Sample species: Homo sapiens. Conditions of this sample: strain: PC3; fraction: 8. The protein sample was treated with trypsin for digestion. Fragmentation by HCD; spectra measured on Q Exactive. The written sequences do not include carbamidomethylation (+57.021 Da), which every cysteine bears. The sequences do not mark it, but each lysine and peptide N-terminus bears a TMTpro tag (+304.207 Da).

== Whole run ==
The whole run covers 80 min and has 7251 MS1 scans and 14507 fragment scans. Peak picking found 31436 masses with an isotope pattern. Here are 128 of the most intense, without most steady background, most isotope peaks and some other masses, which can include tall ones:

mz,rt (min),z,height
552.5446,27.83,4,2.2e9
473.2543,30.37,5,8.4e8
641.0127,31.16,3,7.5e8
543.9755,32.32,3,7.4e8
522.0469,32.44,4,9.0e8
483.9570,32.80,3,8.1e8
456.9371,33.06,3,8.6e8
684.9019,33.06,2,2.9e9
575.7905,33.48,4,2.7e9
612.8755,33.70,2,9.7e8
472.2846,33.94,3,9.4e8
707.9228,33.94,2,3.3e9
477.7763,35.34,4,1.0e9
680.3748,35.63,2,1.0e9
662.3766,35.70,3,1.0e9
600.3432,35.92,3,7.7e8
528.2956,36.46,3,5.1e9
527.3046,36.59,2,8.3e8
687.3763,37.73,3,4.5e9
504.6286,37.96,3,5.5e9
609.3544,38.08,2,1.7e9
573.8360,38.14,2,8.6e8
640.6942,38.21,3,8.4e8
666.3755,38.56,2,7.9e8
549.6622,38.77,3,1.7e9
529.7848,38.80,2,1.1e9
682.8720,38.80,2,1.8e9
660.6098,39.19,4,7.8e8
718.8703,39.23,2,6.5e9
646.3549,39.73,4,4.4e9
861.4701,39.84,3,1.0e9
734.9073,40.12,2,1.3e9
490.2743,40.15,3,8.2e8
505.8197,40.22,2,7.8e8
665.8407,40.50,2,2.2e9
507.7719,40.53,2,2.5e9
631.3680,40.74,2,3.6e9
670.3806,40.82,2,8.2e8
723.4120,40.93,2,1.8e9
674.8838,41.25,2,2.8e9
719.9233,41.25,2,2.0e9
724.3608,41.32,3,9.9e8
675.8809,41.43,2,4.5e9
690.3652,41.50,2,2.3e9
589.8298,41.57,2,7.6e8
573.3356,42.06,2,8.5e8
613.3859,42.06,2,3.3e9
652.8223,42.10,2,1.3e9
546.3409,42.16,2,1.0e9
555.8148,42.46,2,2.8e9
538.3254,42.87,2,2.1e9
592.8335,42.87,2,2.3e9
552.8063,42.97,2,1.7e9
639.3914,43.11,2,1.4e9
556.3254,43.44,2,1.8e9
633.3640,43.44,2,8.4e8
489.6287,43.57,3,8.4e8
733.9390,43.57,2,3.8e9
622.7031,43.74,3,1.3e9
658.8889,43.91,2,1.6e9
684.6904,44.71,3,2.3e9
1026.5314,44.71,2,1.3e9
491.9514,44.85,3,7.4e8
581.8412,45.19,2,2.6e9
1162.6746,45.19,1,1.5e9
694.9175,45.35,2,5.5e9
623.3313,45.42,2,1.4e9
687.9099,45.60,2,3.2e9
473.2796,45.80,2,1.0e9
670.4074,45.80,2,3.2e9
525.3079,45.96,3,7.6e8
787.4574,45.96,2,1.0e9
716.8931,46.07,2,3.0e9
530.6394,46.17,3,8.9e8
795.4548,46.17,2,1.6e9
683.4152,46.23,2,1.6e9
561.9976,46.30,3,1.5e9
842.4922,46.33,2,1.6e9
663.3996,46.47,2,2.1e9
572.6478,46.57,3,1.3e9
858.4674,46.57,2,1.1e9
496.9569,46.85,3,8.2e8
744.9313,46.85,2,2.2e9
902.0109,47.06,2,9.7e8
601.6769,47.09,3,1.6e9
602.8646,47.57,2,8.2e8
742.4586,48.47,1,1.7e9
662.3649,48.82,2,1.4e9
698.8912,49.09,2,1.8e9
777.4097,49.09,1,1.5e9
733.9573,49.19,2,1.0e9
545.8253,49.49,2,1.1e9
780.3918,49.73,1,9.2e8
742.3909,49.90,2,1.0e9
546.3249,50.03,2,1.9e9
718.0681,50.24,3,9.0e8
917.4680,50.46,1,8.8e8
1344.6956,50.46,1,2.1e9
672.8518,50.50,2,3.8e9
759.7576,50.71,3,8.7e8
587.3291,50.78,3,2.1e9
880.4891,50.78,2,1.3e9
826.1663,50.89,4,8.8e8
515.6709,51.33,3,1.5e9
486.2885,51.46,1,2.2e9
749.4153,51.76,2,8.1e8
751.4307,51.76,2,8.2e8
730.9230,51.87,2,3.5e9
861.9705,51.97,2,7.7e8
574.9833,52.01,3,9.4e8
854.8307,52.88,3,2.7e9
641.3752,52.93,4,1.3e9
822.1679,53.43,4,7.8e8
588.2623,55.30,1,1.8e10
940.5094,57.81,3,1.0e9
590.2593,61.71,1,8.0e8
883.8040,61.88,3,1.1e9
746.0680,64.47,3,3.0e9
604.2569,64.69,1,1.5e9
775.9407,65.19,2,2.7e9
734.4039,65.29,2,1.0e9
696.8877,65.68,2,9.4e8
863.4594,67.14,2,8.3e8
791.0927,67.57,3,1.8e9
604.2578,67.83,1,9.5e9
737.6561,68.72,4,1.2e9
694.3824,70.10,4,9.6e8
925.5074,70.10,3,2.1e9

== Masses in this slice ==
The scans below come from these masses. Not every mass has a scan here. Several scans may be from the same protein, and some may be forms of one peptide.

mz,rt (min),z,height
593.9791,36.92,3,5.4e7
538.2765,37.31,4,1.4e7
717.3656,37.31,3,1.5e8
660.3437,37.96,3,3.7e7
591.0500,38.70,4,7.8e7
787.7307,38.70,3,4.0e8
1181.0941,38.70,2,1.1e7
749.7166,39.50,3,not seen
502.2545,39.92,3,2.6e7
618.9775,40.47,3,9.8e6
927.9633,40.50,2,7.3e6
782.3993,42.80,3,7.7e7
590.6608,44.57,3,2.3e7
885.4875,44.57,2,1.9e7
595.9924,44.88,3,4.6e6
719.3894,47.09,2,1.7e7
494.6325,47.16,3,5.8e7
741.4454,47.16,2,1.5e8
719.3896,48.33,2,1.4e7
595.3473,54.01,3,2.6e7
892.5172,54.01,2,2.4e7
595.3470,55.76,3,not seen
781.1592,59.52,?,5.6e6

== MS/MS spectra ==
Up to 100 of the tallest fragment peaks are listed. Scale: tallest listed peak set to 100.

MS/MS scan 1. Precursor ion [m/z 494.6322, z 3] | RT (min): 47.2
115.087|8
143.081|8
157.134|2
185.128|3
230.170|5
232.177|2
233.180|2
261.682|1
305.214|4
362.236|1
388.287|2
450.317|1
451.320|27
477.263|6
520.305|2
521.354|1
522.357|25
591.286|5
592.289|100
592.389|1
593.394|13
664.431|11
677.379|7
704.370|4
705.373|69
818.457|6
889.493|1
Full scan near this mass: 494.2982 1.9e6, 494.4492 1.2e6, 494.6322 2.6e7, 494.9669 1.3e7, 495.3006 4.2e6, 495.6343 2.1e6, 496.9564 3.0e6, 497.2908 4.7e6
Labelled peaks:
y1 451.320
y2 522.357
y2++ 261.682
y3 593.394
y4 664.431
b1 362.236
b2 477.263
b3 592.289
b4 705.373
b5 818.457
b6 889.493
a4 677.379
internal-AA-CO 115.087
internal-AA 143.081
internal-IA-CO 157.134
internal-IA 185.128
whole tag 305.214
Putative peptide: GN[Deamidated]DIIAAAK
ID confidence: 0.99
From: Vinculin (VCL, P18206)

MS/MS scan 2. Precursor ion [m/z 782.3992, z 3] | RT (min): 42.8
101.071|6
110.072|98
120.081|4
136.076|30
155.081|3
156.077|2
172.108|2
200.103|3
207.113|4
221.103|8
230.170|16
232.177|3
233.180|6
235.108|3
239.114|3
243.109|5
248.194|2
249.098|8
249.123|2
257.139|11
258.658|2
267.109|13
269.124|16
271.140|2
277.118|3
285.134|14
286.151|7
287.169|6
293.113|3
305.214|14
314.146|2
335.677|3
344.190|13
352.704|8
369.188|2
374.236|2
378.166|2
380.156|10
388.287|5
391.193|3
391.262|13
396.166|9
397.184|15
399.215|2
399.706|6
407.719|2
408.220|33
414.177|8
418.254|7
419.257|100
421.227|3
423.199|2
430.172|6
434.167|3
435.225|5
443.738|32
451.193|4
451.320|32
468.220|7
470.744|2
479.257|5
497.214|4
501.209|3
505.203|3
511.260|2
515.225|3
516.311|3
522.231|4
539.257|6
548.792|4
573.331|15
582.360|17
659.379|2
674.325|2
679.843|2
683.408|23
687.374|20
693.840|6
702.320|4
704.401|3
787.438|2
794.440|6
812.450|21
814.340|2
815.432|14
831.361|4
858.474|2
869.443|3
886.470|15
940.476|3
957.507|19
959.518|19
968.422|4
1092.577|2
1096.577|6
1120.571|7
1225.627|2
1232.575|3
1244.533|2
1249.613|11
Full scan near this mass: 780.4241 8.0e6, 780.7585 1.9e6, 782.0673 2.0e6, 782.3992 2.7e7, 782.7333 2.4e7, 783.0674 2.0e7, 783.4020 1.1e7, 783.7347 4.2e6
Labelled peaks:
y1 451.320
y2 582.360
y3 683.408
y4 812.450
y5 959.518
y6 1096.577
y6++ 548.792
y7 1225.627
b1 419.257
b2 516.311
b3 573.331
b4 687.374
b5 815.432
b6 886.470
b7 957.507
b8 1120.571
b9 1249.613
b10++ 693.840
y4-H2O 794.440
b6-NH3 869.443
b7-NH3 940.476
b9-NH3 1232.575
a1 391.262
a4 659.379
a5 787.438
a6 858.474
a8 1092.577
internal-PG 155.081
internal-QA-CO 172.108
internal-QA 200.103
internal-AY-CO 207.113
internal-AY 235.108
internal-EH-CO 239.114
internal-NQ 243.109
internal-EH-H2O 249.098
internal-FE-CO 249.123
internal-HF-CO 257.139
internal-EH 267.109
internal-PGN 269.124
internal-QAA 271.140
internal-FE 277.118
internal-HF 285.134
internal-YE 293.113
internal-NQA 314.146
internal-FET 378.166
internal-EHF-H2O 396.166
internal-PGNQ 397.184
internal-EHF 414.177
internal-YEH 430.172
internal-PGNQA 468.220
internal-AYEH 501.209
internal-HFET 515.225
internal-PGNQAA 539.257
imm(Q) 101.071
imm(H) 110.072
imm(F) 120.081
imm(Y) 136.076
whole tag 305.214
Putative peptide: NPGNQAAYEHFETMK
ID confidence: 0.99
From: Vinculin (VCL, P18206)

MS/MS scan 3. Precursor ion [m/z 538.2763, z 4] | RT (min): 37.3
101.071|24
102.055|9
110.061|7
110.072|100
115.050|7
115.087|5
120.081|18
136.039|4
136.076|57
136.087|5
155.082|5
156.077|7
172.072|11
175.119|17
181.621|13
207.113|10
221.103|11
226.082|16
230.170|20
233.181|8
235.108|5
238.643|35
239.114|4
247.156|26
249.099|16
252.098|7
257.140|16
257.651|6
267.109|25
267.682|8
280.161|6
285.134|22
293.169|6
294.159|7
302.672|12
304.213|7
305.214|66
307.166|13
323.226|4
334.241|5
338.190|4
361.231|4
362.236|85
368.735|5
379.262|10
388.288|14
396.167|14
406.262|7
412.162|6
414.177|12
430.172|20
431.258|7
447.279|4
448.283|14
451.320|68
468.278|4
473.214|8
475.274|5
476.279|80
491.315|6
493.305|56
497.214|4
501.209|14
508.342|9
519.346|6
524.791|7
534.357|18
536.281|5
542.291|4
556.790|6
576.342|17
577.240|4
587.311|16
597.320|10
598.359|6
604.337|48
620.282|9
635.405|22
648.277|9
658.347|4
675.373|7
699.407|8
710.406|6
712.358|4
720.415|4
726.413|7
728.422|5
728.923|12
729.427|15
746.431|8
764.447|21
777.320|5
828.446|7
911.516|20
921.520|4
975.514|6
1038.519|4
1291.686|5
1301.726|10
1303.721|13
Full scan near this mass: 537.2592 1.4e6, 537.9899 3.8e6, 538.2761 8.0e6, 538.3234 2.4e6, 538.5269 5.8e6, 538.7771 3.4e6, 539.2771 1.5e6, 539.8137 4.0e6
Labelled peaks:
y1 451.320
y2 598.359
y3 699.407
y4 828.446
y5 975.514
y6++ 556.790
b1 362.236
b2 476.279
b3 604.337
b4 675.373
b7 1038.519
y2-CH4SO 534.357
y3-CH4SO 635.405
y4-CH4SO 764.447
y5-CH4SO 911.516
y6-CH4SO++ 524.791
b3-NH3 587.311
b4-NH3 658.347
a1 334.241
a2 448.283
a3 576.342
internal-EHF-H2O 396.167
internal-YEH-H2O 412.162
internal-EHF 414.177
internal-YEH 430.172
internal-AYEH 501.209
internal-YEHF 577.240
imm(Q) 101.071
imm(E) 102.055
imm(H) 110.072
imm(F) 120.081
imm(Y) 136.076
whole tag 305.214
Putative peptide: GNQAAYEHFETM[Oxidation]K
ID confidence: 0.99
From: Vinculin (VCL, P18206)

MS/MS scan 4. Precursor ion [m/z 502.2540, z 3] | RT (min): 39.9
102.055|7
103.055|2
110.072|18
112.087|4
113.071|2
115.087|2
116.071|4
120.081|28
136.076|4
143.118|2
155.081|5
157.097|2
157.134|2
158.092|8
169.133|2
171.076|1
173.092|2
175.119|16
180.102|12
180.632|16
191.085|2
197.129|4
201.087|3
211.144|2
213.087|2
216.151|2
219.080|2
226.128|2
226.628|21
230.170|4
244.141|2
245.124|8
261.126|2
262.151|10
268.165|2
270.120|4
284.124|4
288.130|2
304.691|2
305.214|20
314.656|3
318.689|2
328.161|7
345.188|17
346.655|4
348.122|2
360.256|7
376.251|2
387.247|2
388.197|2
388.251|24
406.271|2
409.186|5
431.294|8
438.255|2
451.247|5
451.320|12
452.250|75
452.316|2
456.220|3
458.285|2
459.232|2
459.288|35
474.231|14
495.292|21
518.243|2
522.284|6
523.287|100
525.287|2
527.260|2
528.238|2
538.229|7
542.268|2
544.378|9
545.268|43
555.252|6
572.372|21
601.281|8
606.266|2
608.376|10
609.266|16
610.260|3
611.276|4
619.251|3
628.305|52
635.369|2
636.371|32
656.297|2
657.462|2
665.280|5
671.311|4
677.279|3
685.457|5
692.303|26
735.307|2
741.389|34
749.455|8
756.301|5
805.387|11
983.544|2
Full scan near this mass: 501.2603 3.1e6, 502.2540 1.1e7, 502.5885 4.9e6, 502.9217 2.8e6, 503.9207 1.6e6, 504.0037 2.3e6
Labelled peaks:
y1 175.119
y2 262.151
y6 756.301
y8+++ 328.161
y9++ 527.260
b1 452.250
b2 523.287
b3 636.371
b4 749.455
y1-NH3 158.092
y2-H2O 244.141
y2-NH3 245.124
b2-CH4SO 459.288
b3-CH4SO 572.372
b4-CH4SO 685.457
a2 495.292
a3 608.376
internal-EMS 348.122
imm(E) 102.055
imm(R-NH3) 112.087
whole tag 305.214
Putative peptide: M[Oxidation]ALLM[Dioxidation]AEMSR
ID confidence: 0.80
Lower-ranked matches: M[Oxidation]ALLMAEM[Dioxidation]SR, 0.10
From: Vinculin (VCL, P18206)

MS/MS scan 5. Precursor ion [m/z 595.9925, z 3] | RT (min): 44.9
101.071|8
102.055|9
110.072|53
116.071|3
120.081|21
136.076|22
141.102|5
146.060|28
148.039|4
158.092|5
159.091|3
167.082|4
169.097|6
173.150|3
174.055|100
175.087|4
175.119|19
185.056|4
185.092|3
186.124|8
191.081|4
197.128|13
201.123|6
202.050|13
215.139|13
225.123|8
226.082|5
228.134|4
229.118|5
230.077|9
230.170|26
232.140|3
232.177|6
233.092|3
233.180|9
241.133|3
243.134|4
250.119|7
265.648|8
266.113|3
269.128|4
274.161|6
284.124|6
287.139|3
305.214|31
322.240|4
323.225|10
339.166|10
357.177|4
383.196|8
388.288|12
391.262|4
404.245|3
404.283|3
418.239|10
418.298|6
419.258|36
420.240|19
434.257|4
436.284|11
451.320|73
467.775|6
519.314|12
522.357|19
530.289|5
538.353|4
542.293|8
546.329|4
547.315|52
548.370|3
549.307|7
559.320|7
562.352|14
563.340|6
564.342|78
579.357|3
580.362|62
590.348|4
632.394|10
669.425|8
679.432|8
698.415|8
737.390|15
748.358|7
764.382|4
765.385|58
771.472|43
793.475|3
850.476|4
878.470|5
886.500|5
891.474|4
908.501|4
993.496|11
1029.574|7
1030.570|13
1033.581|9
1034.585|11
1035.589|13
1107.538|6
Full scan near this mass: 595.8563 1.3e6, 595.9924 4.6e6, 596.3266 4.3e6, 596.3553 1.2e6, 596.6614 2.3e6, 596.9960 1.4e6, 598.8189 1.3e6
Labelled peaks:
y1 451.320
y2 580.362
y3 679.432
y4 793.475
y5 908.501
b1 419.258
b2 547.315
b3 765.385
b4 878.470
b5 993.496
b6 1107.538
y2-H2O 562.352
y2-NH3 563.340
y5-NH3 891.474
b2-NH3 530.289
b3-NH3 748.358
a1 391.262
a3 737.390
a4 850.476
imm(Q) 101.071
imm(E) 102.055
imm(W) 159.091
whole tag 305.214
Putative peptide: NQW[Dioxidation]IDNVEK
ID confidence: 0.90
From: Vinculin (VCL, P18206)

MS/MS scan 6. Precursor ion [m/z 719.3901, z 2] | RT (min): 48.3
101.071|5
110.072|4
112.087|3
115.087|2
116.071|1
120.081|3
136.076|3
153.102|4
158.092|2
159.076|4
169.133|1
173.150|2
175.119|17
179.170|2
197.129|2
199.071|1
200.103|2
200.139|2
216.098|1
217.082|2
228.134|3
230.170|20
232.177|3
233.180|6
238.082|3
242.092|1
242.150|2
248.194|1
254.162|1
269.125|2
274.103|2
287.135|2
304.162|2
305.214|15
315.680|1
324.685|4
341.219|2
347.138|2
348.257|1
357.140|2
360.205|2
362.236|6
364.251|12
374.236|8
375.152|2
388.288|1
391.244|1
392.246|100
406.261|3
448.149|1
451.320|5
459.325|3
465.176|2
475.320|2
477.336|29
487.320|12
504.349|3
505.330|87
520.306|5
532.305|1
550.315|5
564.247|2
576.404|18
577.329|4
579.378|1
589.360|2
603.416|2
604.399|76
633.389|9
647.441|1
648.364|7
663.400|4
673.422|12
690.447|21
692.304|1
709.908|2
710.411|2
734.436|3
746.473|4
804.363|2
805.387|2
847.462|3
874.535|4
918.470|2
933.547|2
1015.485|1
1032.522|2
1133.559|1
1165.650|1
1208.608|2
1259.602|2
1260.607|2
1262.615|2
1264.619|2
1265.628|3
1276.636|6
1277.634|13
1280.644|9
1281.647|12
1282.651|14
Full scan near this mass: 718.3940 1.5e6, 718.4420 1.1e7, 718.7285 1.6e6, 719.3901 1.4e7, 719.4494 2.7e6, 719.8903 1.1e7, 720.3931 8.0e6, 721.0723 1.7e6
Labelled peaks:
y1 175.119
y2 304.162
y5 692.304
y6 805.387
y7 918.470
y8 1032.522
b1 406.261
b2 520.306
b3 633.389
b4 746.473
y1-NH3 158.092
y2-NH3 287.135
y8-NH3 1015.485
imm(R-NH3) 112.087
whole tag 305.214
Putative peptide: TNLLQ[Deamidated]VCER
ID confidence: 0.25
From: Vinculin (VCL, P18206), if the peptide is right

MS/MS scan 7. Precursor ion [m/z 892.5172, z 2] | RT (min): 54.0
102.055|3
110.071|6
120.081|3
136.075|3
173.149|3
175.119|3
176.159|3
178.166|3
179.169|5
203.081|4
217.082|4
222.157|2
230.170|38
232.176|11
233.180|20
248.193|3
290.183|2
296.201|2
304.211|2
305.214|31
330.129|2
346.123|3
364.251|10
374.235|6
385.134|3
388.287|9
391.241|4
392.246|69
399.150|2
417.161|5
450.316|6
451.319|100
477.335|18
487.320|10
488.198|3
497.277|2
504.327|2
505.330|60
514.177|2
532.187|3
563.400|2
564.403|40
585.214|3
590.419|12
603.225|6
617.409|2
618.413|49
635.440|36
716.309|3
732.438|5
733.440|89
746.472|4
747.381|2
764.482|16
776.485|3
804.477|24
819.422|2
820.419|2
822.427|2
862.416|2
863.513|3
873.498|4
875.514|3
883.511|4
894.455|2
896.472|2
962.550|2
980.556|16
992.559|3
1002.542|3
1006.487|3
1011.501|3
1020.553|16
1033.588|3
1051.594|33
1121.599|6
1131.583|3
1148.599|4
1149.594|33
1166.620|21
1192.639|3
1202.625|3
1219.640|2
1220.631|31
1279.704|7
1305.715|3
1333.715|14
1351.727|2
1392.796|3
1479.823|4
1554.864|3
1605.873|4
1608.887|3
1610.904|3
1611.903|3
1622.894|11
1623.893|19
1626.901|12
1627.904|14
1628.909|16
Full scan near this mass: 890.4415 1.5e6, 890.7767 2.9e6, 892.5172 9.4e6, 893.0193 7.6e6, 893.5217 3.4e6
Labelled peaks:
y1 451.319
y2 564.403
y3 635.440
y4 764.482
y6 980.556
y7 1051.594
y8 1166.620
y9 1279.704
y10 1392.796
b1 392.246
b2 505.330
b3 618.413
b4 733.440
b5 804.477
b7 1020.553
b8 1149.594
b9 1220.631
b10 1333.715
y4-H2O 746.472
y5-H2O 875.514
y6-H2O 962.550
y7-H2O 1033.588
b2-H2O 487.320
b6-H2O 873.498
b7-H2O 1002.542
b8-H2O 1131.583
b9-H2O 1202.625
a1 364.251
a2 477.335
a3 590.419
a5 776.485
a7 992.559
a8 1121.599
a9 1192.639
a10 1305.715
parent-H2O++ 883.511
internal-SE 217.082
internal-EEA 330.129
internal-SEE 346.123
internal-ASEE 417.161
imm(E) 102.055
whole tag 305.214
Putative peptide: SLLDASEEAIK
ID confidence: 0.99
From: Vinculin (VCL, P18206)

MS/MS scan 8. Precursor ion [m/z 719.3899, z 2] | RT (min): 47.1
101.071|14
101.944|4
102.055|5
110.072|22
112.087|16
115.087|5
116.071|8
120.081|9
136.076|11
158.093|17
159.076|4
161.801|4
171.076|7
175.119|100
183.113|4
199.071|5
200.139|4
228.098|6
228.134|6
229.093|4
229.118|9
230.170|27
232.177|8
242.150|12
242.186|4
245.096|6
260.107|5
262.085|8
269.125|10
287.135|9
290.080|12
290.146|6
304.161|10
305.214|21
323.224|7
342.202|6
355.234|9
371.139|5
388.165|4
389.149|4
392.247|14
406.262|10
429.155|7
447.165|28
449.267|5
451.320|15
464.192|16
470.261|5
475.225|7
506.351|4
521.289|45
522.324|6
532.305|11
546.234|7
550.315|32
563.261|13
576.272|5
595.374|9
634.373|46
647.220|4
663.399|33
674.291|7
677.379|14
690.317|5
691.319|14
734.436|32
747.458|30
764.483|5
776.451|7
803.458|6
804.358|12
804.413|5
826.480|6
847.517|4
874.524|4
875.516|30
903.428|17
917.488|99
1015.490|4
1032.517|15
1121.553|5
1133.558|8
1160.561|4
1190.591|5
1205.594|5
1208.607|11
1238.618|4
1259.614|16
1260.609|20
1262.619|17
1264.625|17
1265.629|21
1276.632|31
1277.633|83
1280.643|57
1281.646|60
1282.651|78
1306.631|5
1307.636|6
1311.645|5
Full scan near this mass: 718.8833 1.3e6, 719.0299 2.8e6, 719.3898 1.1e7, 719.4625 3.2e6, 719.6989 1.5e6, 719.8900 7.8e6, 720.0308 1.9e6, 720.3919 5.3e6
Labelled peaks:
y1 175.119
y2 304.161
y3 464.192
y4 563.261
y5 691.319
y7 917.488
y8 1032.517
b1 406.262
b2 521.289
b3 634.373
b4 747.458
b5 875.516
y1-NH3 158.093
y2-NH3 287.135
y3-NH3 447.165
y4-NH3 546.234
y5-NH3 674.291
y8-NH3 1015.490
a5 847.517
internal-N[Deamidated]LL 342.202
internal-LLQ 355.234
internal-VCE-H2O 371.139
internal-QVC 388.165
internal-VCE 389.149
internal-N[Deamidated]LLQ 470.261
imm(Q) 101.071
imm(E) 102.055
imm(R-NH3) 112.087
whole tag 305.214
Putative peptide: TN[Deamidated]LLQVCER
ID confidence: 0.99
From: Vinculin (VCL, P18206)

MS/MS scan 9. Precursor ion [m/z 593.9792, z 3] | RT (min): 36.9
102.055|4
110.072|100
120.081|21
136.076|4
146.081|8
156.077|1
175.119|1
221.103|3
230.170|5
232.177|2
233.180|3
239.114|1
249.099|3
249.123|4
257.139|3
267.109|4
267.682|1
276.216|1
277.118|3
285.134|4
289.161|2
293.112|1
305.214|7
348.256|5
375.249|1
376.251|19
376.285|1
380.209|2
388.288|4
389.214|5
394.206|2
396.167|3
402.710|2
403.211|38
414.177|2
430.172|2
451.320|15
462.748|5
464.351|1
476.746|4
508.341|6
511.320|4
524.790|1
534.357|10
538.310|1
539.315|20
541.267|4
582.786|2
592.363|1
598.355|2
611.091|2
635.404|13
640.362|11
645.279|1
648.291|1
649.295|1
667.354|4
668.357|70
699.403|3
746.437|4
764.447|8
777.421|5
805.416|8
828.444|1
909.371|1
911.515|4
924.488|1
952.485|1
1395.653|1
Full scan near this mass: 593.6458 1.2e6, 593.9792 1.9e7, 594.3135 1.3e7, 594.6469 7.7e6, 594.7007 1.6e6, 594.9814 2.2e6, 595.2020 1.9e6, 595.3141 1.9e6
Compared with scan 3, this peptide measures about 370.16 Da lighter. The peaks in common include that scan's y1, y2, y3 and y4. Moved by the same mass: that scan's b7 to 668.357 (b3 here).
Labelled peaks:
y1 451.320
y2 598.355
y3 699.403
y4 828.444
b1 376.251
b2 539.315
b3 668.357
b4 805.416
b4++ 403.211
b5 952.485
b5++ 476.746
b6++ 541.267
y2-CH4SO 534.357
y3-CH4SO 635.404
y4-CH4SO 764.447
y5-CH4SO 911.515
b4-H2O++ 394.206
b7-H2O++ 582.786
a1 348.256
a2 511.320
a3 640.362
a4 777.421
a5 924.488
internal-EH-CO 239.114
internal-EH-H2O 249.099
internal-FE-CO 249.123
internal-HF-CO 257.139
internal-EH 267.109
internal-FE 277.118
internal-HF 285.134
internal-YE 293.112
internal-EHF-H2O 396.167
internal-EHF 414.177
internal-YEH 430.172
imm(E) 102.055
imm(H) 110.072
imm(F) 120.081
imm(Y) 136.076
whole tag 305.214
Putative peptide: AYEHFETM[Oxidation]K
ID confidence: 0.99
From: Vinculin (VCL, P18206)

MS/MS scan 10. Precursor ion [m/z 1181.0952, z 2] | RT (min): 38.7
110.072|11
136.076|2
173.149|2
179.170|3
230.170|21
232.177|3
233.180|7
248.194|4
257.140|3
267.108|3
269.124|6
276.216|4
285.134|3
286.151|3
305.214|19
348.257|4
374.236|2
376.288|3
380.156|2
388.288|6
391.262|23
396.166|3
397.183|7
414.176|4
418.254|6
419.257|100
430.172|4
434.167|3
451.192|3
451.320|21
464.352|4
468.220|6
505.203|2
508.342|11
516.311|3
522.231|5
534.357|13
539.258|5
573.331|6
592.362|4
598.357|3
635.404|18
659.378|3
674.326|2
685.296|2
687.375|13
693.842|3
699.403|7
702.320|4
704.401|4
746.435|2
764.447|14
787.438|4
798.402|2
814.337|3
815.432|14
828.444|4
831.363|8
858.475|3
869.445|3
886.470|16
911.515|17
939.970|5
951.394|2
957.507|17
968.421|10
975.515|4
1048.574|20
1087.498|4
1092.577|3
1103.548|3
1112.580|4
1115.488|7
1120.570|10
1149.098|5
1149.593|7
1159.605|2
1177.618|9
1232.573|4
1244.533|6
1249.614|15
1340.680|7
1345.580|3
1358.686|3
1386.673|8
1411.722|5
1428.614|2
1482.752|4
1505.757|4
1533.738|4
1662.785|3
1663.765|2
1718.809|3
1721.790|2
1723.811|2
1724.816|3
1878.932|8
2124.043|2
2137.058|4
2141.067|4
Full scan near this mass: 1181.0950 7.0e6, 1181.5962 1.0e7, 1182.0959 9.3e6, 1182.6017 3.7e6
Against scan 2, the neutral mass is about 16.00 Da heavier. Shared peaks include scan 2's b4, b5, b6, b7, b8, b9, b10++ and y1. Moved by the same mass: that scan's y2 to 598.357, y3 to 699.403, y4 to 828.444, y5 to 975.515, y6 to 1112.580.
Labelled peaks:
y1 451.320
y2 598.357
y3 699.403
y4 828.444
y5 975.515
y6 1112.580
b1 419.257
b2 516.311
b3 573.331
b4 687.375
b5 815.432
b6 886.470
b7 957.507
b8 1120.570
b9 1249.614
b10 1386.673
b10++ 693.842
b11 1533.738
b12 1662.785
y2-CH4SO 534.357
y3-CH4SO 635.404
y4-CH4SO 764.447
y5-CH4SO 911.515
y6-CH4SO 1048.574
y7-CH4SO 1177.618
y8-CH4SO 1340.680
y9-CH4SO 1411.722
y10-CH4SO 1482.752
y14-CH4SO 1878.932
b5-NH3 798.402
b6-NH3 869.445
b8-NH3 1103.548
a1 391.262
a4 659.378
a5 787.438
a6 858.475
a8 1092.577
a10 1358.686
parent-CH4SO++ 1149.098
internal-HF-CO 257.140
internal-EH 267.108
internal-PGN 269.124
internal-HF 285.134
internal-EHF-H2O 396.166
internal-PGNQ 397.183
internal-EHF 414.176
internal-YEH 430.172
internal-PGNQA 468.220
internal-PGNQAA 539.258
imm(H) 110.072
imm(Y) 136.076
whole tag 305.214
parent-CH4SO++ iso1 1149.593
Putative peptide: NPGNQAAYEHFETM[Oxidation]K
ID confidence: 0.99
From: Vinculin (VCL, P18206)

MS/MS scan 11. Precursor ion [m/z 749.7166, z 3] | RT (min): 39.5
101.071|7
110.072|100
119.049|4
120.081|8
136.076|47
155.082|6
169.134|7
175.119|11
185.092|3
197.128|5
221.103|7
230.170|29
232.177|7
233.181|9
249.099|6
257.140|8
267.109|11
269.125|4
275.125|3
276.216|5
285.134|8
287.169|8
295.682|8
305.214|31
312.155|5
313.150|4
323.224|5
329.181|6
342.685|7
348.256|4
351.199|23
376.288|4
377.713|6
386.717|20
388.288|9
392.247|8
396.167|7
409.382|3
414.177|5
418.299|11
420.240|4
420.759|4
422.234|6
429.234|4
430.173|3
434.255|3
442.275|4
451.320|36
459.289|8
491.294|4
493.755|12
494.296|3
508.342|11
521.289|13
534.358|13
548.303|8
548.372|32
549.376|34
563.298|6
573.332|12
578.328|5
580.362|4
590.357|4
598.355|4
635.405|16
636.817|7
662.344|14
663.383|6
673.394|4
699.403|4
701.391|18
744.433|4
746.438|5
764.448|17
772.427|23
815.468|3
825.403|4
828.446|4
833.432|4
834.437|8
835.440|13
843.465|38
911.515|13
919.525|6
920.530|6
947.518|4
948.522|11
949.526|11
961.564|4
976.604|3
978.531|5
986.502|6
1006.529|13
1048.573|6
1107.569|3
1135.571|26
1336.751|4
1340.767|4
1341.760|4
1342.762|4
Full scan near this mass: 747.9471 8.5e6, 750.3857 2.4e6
Against scan 3, this peptide measures about 97.05 Da heavier. Shared peaks include scan 3's y1, y2, y3 and y4. Moved by the same mass: scan 3's b1 to 459.289 (b2 here), b2 to 573.332 (b3 here), b3 to 701.391 (b4 here), b4 to 772.427 (b5 here), b7 to 1135.571 (b8 here).
Labelled peaks:
y1 451.320
y2 598.355
y3 699.403
y4 828.446
b2 459.289
b3 573.332
b4 701.391
b5 772.427
b6 843.465
b7 1006.529
b8 1135.571
b9++ 636.817
b12++ 825.403
y2-CH4SO 534.358
y3-CH4SO 635.405
y4-CH4SO 764.448
y5-CH4SO 911.515
y6-CH4SO 1048.573
a4 673.394
a5 744.433
a6 815.468
a7 978.531
a8 1107.569
internal-EHF-H2O 396.167
internal-EHF 414.177
internal-YEH 430.173
imm(Q) 101.071
imm(H) 110.072
imm(F) 120.081
imm(Y) 136.076
whole tag 305.214
Putative peptide: PGNQAAYEHFETM[Oxidation]K
ID confidence: 0.99
From: Vinculin (VCL, P18206)

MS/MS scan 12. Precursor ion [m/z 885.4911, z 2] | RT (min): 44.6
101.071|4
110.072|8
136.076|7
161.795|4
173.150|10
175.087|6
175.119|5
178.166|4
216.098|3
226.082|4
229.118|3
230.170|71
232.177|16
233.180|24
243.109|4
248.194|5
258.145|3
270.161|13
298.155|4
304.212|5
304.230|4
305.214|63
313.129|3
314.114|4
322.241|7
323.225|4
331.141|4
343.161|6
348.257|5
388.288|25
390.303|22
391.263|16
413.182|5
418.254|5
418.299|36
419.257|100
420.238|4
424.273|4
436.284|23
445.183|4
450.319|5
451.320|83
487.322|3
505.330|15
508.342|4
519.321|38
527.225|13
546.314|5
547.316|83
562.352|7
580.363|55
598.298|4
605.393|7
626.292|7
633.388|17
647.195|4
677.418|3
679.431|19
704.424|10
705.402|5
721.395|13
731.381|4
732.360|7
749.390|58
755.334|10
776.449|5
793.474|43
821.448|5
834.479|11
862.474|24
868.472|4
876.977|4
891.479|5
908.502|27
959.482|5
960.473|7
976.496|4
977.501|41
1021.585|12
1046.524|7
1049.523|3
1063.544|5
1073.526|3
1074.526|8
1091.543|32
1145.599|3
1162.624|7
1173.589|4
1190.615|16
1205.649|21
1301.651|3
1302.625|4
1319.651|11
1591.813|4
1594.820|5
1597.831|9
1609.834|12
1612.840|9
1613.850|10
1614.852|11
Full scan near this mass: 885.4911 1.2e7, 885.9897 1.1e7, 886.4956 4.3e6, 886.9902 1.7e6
Compared with scan 5, the neutral mass is about 15.99 Da lighter. Shared peaks include that scan's b1, b2, y1, y2, y3, y4 and y5. Moved by the same mass: that scan's b3 to 749.390, b4 to 862.474, b5 to 977.501, b6 to 1091.543.
Labelled peaks:
y1 451.320
y2 580.363
y3 679.431
y4 793.474
y5 908.502
y6 1021.585
b1 419.257
b2 547.316
b3 749.390
b4 862.474
b5 977.501
b6 1091.543
b7 1190.615
b8 1319.651
y2-H2O 562.352
y4-NH3 776.449
y5-NH3 891.479
y7-H2O 1205.649
b3-H2O 731.381
b3-NH3 732.360
b5-H2O 959.482
b5-NH3 960.473
b6-H2O 1073.526
b6-NH3 1074.526
b7-NH3 1173.589
b8-H2O 1301.651
b8-NH3 1302.625
a1 391.263
a2 519.321
a3 721.395
a4 834.479
a6 1063.544
a7 1162.624
parent-NH3++ 876.977
internal-ID 229.118
internal-QW[Oxidation] 331.141
internal-IDN 343.161
imm(Q) 101.071
whole tag 305.214
Putative peptide: NQW[Oxidation]IDNVEK
ID confidence: 0.90
From: Vinculin (VCL, P18206)

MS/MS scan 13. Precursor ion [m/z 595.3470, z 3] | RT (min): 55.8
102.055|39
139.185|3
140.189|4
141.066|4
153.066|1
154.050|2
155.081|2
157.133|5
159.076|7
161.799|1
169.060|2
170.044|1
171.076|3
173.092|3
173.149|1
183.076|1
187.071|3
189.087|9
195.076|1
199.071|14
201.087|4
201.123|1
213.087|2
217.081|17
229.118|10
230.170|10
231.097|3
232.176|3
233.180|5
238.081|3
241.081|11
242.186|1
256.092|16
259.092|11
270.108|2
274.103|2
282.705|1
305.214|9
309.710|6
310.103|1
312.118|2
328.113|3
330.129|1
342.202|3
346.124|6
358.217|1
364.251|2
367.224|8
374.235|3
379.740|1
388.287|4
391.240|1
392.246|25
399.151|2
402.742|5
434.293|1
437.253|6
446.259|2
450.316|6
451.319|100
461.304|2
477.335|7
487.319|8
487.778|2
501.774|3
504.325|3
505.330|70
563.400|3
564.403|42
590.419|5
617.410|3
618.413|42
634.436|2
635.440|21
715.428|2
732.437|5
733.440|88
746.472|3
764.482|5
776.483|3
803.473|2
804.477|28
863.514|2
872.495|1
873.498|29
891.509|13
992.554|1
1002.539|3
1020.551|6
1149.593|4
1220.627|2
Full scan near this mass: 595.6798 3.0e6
The same neutral mass as scan 7, in a different charge state, but 2 min later. The peaks in common include that scan's b5, b7, b8, b9, y1, y2, y3 and y4.
Labelled peaks:
y1 451.319
y2 564.403
y2++ 282.705
y3 635.440
y4 764.482
b1 392.246
b2 505.330
b3 618.413
b4 733.440
b5 804.477
b6 891.509
b7 1020.551
b8 1149.593
b9 1220.627
y1-NH3 434.293
y3-NH3++ 309.710
y4-H2O 746.472
y4-NH3++ 374.235
b2-H2O 487.319
b4-H2O 715.428
b6-H2O 873.498
b7-H2O 1002.539
a1 364.251
a2 477.335
a3 590.419
a5 776.483
a6 863.514
a7 992.554
internal-AS-H2O 141.066
internal-AS 159.076
internal-EA-CO 173.092
internal-EA-H2O 183.076
internal-DA 187.071
internal-SE-CO 189.087
internal-SE-H2O 199.071
internal-EA 201.087
internal-LD-CO 201.123
internal-SE 217.081
internal-LD 229.118
internal-EE-CO 231.097
internal-EE-H2O 241.081
internal-DAS-H2O 256.092
internal-EE 259.092
internal-DAS 274.103
internal-EEA-H2O 312.118
internal-SEE-H2O 328.113
internal-EEA 330.129
internal-LLD 342.202
internal-SEE 346.124
imm(E) 102.055
whole tag 305.214
Putative peptide: SLLDASEEAIK
ID confidence: 0.99
From: Vinculin (VCL, P18206)

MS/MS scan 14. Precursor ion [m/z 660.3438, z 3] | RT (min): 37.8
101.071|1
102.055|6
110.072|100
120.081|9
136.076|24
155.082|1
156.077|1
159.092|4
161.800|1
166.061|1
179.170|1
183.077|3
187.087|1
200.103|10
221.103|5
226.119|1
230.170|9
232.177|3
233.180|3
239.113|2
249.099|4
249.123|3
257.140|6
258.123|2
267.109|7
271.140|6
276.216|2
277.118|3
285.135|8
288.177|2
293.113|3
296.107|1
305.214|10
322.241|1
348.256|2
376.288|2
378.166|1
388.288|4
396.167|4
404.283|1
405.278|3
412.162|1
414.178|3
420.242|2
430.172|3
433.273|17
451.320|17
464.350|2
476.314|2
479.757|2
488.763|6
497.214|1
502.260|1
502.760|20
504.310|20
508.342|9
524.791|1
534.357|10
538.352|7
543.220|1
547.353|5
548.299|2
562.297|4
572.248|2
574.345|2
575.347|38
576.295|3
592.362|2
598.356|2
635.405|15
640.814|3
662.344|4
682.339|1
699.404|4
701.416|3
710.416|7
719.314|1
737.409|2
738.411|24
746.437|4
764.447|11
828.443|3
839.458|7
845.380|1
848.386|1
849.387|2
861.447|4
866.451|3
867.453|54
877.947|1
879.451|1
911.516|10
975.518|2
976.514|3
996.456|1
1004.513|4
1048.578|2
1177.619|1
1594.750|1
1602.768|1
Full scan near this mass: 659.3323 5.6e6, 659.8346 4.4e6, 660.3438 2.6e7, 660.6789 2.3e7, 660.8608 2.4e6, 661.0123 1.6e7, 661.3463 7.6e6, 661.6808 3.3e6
Relative to scan 3, the neutral mass is about 171.07 Da lighter. Recurring here: that scan's y1, y2, y3, y4 and y5. Moved by the same mass: that scan's b3 to 433.273 (b1 here), b4 to 504.310 (b2 here), b7 to 867.453 (b5 here).
Labelled peaks:
y1 451.320
y2 598.356
y3 699.404
y4 828.443
y5 975.518
b1 433.273
b2 504.310
b3 575.347
b4 738.411
b5 867.453
b6 1004.513
b6++ 502.760
b7++ 576.295
b8++ 640.814
y2-CH4SO 534.357
y3-CH4SO 635.405
y4-CH4SO 764.447
y5-CH4SO 911.516
y6-CH4SO 1048.578
y7-CH4SO 1177.619
b9-H2O++ 682.339
a1 405.278
a2 476.314
a3 547.353
a4 710.416
a5 839.458
a6 976.514
internal-EH-CO 239.113
internal-EH-H2O 249.099
internal-FE-CO 249.123
internal-HF-CO 257.140
internal-EH 267.109
internal-FE 277.118
internal-HF 285.135
internal-YE 293.113
internal-FET 378.166
internal-EHF-H2O 396.167
internal-YEH-H2O 412.162
internal-EHF 414.178
internal-YEH 430.172
internal-EHFE 543.220
imm(Q) 101.071
imm(E) 102.055
imm(H) 110.072
imm(F) 120.081
imm(Y) 136.076
whole tag 305.214
Putative peptide: QAAYEHFETM[Oxidation]K
ID confidence: 0.99
From: Vinculin (VCL, P18206)

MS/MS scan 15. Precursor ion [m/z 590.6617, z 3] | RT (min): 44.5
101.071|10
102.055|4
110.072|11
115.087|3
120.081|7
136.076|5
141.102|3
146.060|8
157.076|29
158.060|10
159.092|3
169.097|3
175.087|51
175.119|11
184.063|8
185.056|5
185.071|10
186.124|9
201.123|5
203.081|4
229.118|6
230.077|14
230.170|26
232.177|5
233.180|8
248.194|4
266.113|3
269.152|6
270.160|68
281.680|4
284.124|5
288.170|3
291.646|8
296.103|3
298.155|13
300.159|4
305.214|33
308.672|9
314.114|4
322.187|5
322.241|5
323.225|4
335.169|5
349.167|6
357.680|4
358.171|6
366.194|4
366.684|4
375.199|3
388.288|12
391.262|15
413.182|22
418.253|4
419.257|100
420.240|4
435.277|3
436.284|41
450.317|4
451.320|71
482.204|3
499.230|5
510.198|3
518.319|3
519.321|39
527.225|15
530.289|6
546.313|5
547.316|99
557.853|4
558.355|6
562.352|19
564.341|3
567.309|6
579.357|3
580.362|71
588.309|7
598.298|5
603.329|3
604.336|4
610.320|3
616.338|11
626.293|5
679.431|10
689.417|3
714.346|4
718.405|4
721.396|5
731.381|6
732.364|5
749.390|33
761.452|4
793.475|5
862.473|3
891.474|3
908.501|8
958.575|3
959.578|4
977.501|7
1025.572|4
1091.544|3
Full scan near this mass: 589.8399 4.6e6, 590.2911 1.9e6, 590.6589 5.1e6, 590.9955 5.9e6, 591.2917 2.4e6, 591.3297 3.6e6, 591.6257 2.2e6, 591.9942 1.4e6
Same neutral mass as scan 12, at another charge and at about the same time. The peaks in common include scan 12's b4, b5, b6, y1, y2, y3, y4 and y5.
Labelled peaks:
y1 451.320
y2 580.362
y3 679.431
y4 793.475
y5 908.501
b1 419.257
b2 547.316
b3 749.390
b4 862.473
b5 977.501
b6 1091.544
y2-H2O 562.352
y2-H2O++ 281.680
y5-NH3 891.474
y7-H2O++ 603.329
b2-NH3 530.289
b3-H2O 731.381
b3-NH3 732.364
a1 391.262
a2 519.321
a3 721.396
internal-ID-CO 201.123
internal-ID 229.118
internal-DN 230.077
imm(Q) 101.071
imm(E) 102.055
imm(W) 159.092
whole tag 305.214
Putative peptide: NQW[Oxidation]IDNVEK
ID confidence: 0.75
From: Vinculin (VCL, P18206), if the peptide is right

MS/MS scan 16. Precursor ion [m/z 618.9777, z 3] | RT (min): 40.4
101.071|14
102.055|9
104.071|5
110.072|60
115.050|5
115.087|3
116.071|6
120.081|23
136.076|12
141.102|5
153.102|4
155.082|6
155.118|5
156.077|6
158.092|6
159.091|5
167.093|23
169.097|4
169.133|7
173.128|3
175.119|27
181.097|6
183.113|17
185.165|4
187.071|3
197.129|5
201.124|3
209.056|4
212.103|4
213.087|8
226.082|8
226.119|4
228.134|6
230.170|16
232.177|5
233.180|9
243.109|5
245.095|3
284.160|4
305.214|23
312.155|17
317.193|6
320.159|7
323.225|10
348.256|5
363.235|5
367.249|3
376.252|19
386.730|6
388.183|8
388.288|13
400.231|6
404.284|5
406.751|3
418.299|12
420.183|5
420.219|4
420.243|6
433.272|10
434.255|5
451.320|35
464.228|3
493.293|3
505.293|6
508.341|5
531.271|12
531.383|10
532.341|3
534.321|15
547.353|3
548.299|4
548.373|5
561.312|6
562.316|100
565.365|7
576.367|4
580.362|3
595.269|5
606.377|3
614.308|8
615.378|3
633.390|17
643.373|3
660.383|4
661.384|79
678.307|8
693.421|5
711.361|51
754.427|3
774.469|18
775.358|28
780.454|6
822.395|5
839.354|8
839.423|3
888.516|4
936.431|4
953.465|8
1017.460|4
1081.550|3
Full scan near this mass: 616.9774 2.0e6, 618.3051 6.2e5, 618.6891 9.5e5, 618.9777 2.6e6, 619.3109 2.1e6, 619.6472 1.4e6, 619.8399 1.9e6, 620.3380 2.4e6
Labelled peaks:
y1 175.119
y3 317.193
y4 464.228
y5 595.269
y7 839.354
y7++ 420.183
b1 376.252
b2 433.272
b3 562.316
b4 661.384
b5 774.469
b6 888.516
y1-NH3 158.092
y4-CH4SO 400.231
y5-CH4SO 531.271
y6-CH4SO 678.307
y7-CH4SO 775.358
y7-CH4SO++ 388.183
y9-CH4SO 1017.460
b4-H2O 643.373
a1 348.256
a3 534.321
a4 633.390
imm(Q) 101.071
imm(E) 102.055
whole tag 305.214
Putative peptide: AGEVINQPM[Oxidation]MM[Oxidation]AAR
ID confidence: 0.90
Lower-ranked matches: AGEVINQPM[Oxidation]M[Oxidation]MAAR, 0.05
From: Vinculin (VCL, P18206)

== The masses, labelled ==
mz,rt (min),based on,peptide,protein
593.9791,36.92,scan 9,AYEHFETM[Oxidation]K,VCL
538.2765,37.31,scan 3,GNQAAYEHFETM[Oxidation]K,VCL
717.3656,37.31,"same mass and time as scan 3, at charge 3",GNQAAYEHFETM[Oxidation]K,VCL
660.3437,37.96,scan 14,QAAYEHFETM[Oxidation]K,VCL
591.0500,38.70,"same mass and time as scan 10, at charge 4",NPGNQAAYEHFETM[Oxidation]K,VCL
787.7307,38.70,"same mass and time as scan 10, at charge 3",NPGNQAAYEHFETM[Oxidation]K,VCL
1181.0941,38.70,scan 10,NPGNQAAYEHFETM[Oxidation]K,VCL
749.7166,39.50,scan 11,PGNQAAYEHFETM[Oxidation]K,VCL
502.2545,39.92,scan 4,M[Oxidation]ALLM[Dioxidation]AEMSR (site uncertain),VCL
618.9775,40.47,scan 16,AGEVINQPM[Oxidation]MM[Oxidation]AAR (site uncertain),VCL
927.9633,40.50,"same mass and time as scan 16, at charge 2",AGEVINQPM[Oxidation]MM[Oxidation]AAR (site uncertain),VCL
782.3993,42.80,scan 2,NPGNQAAYEHFETMK,VCL
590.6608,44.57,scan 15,NQW[Oxidation]IDNVEK (uncertain),"VCL, if the peptide is right"
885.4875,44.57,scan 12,NQW[Oxidation]IDNVEK,VCL
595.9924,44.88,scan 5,NQW[Dioxidation]IDNVEK,VCL
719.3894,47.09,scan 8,TN[Deamidated]LLQVCER,VCL
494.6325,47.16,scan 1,GN[Deamidated]DIIAAAK,VCL
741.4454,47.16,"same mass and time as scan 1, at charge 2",GN[Deamidated]DIIAAAK,VCL
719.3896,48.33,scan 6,TNLLQ[Deamidated]VCER (only a guess),"VCL, if the peptide is right"
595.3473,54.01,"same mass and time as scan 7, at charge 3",SLLDASEEAIK,VCL
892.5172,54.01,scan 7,SLLDASEEAIK,VCL
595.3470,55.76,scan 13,SLLDASEEAIK,VCL
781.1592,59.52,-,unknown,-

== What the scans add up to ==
- Scans 1, 2, 3, 4, 5, 7, 8, 9, 10, 11, 12, 13, 14 and 16: 11 peptides of Vinculin (VCL, P18206). These scans cover residues 685-708, 721-731, 890-903, 984-992, 994-1003 and 1047-1055 of its 1134 residues. Scans 6 and 15 may belong here too.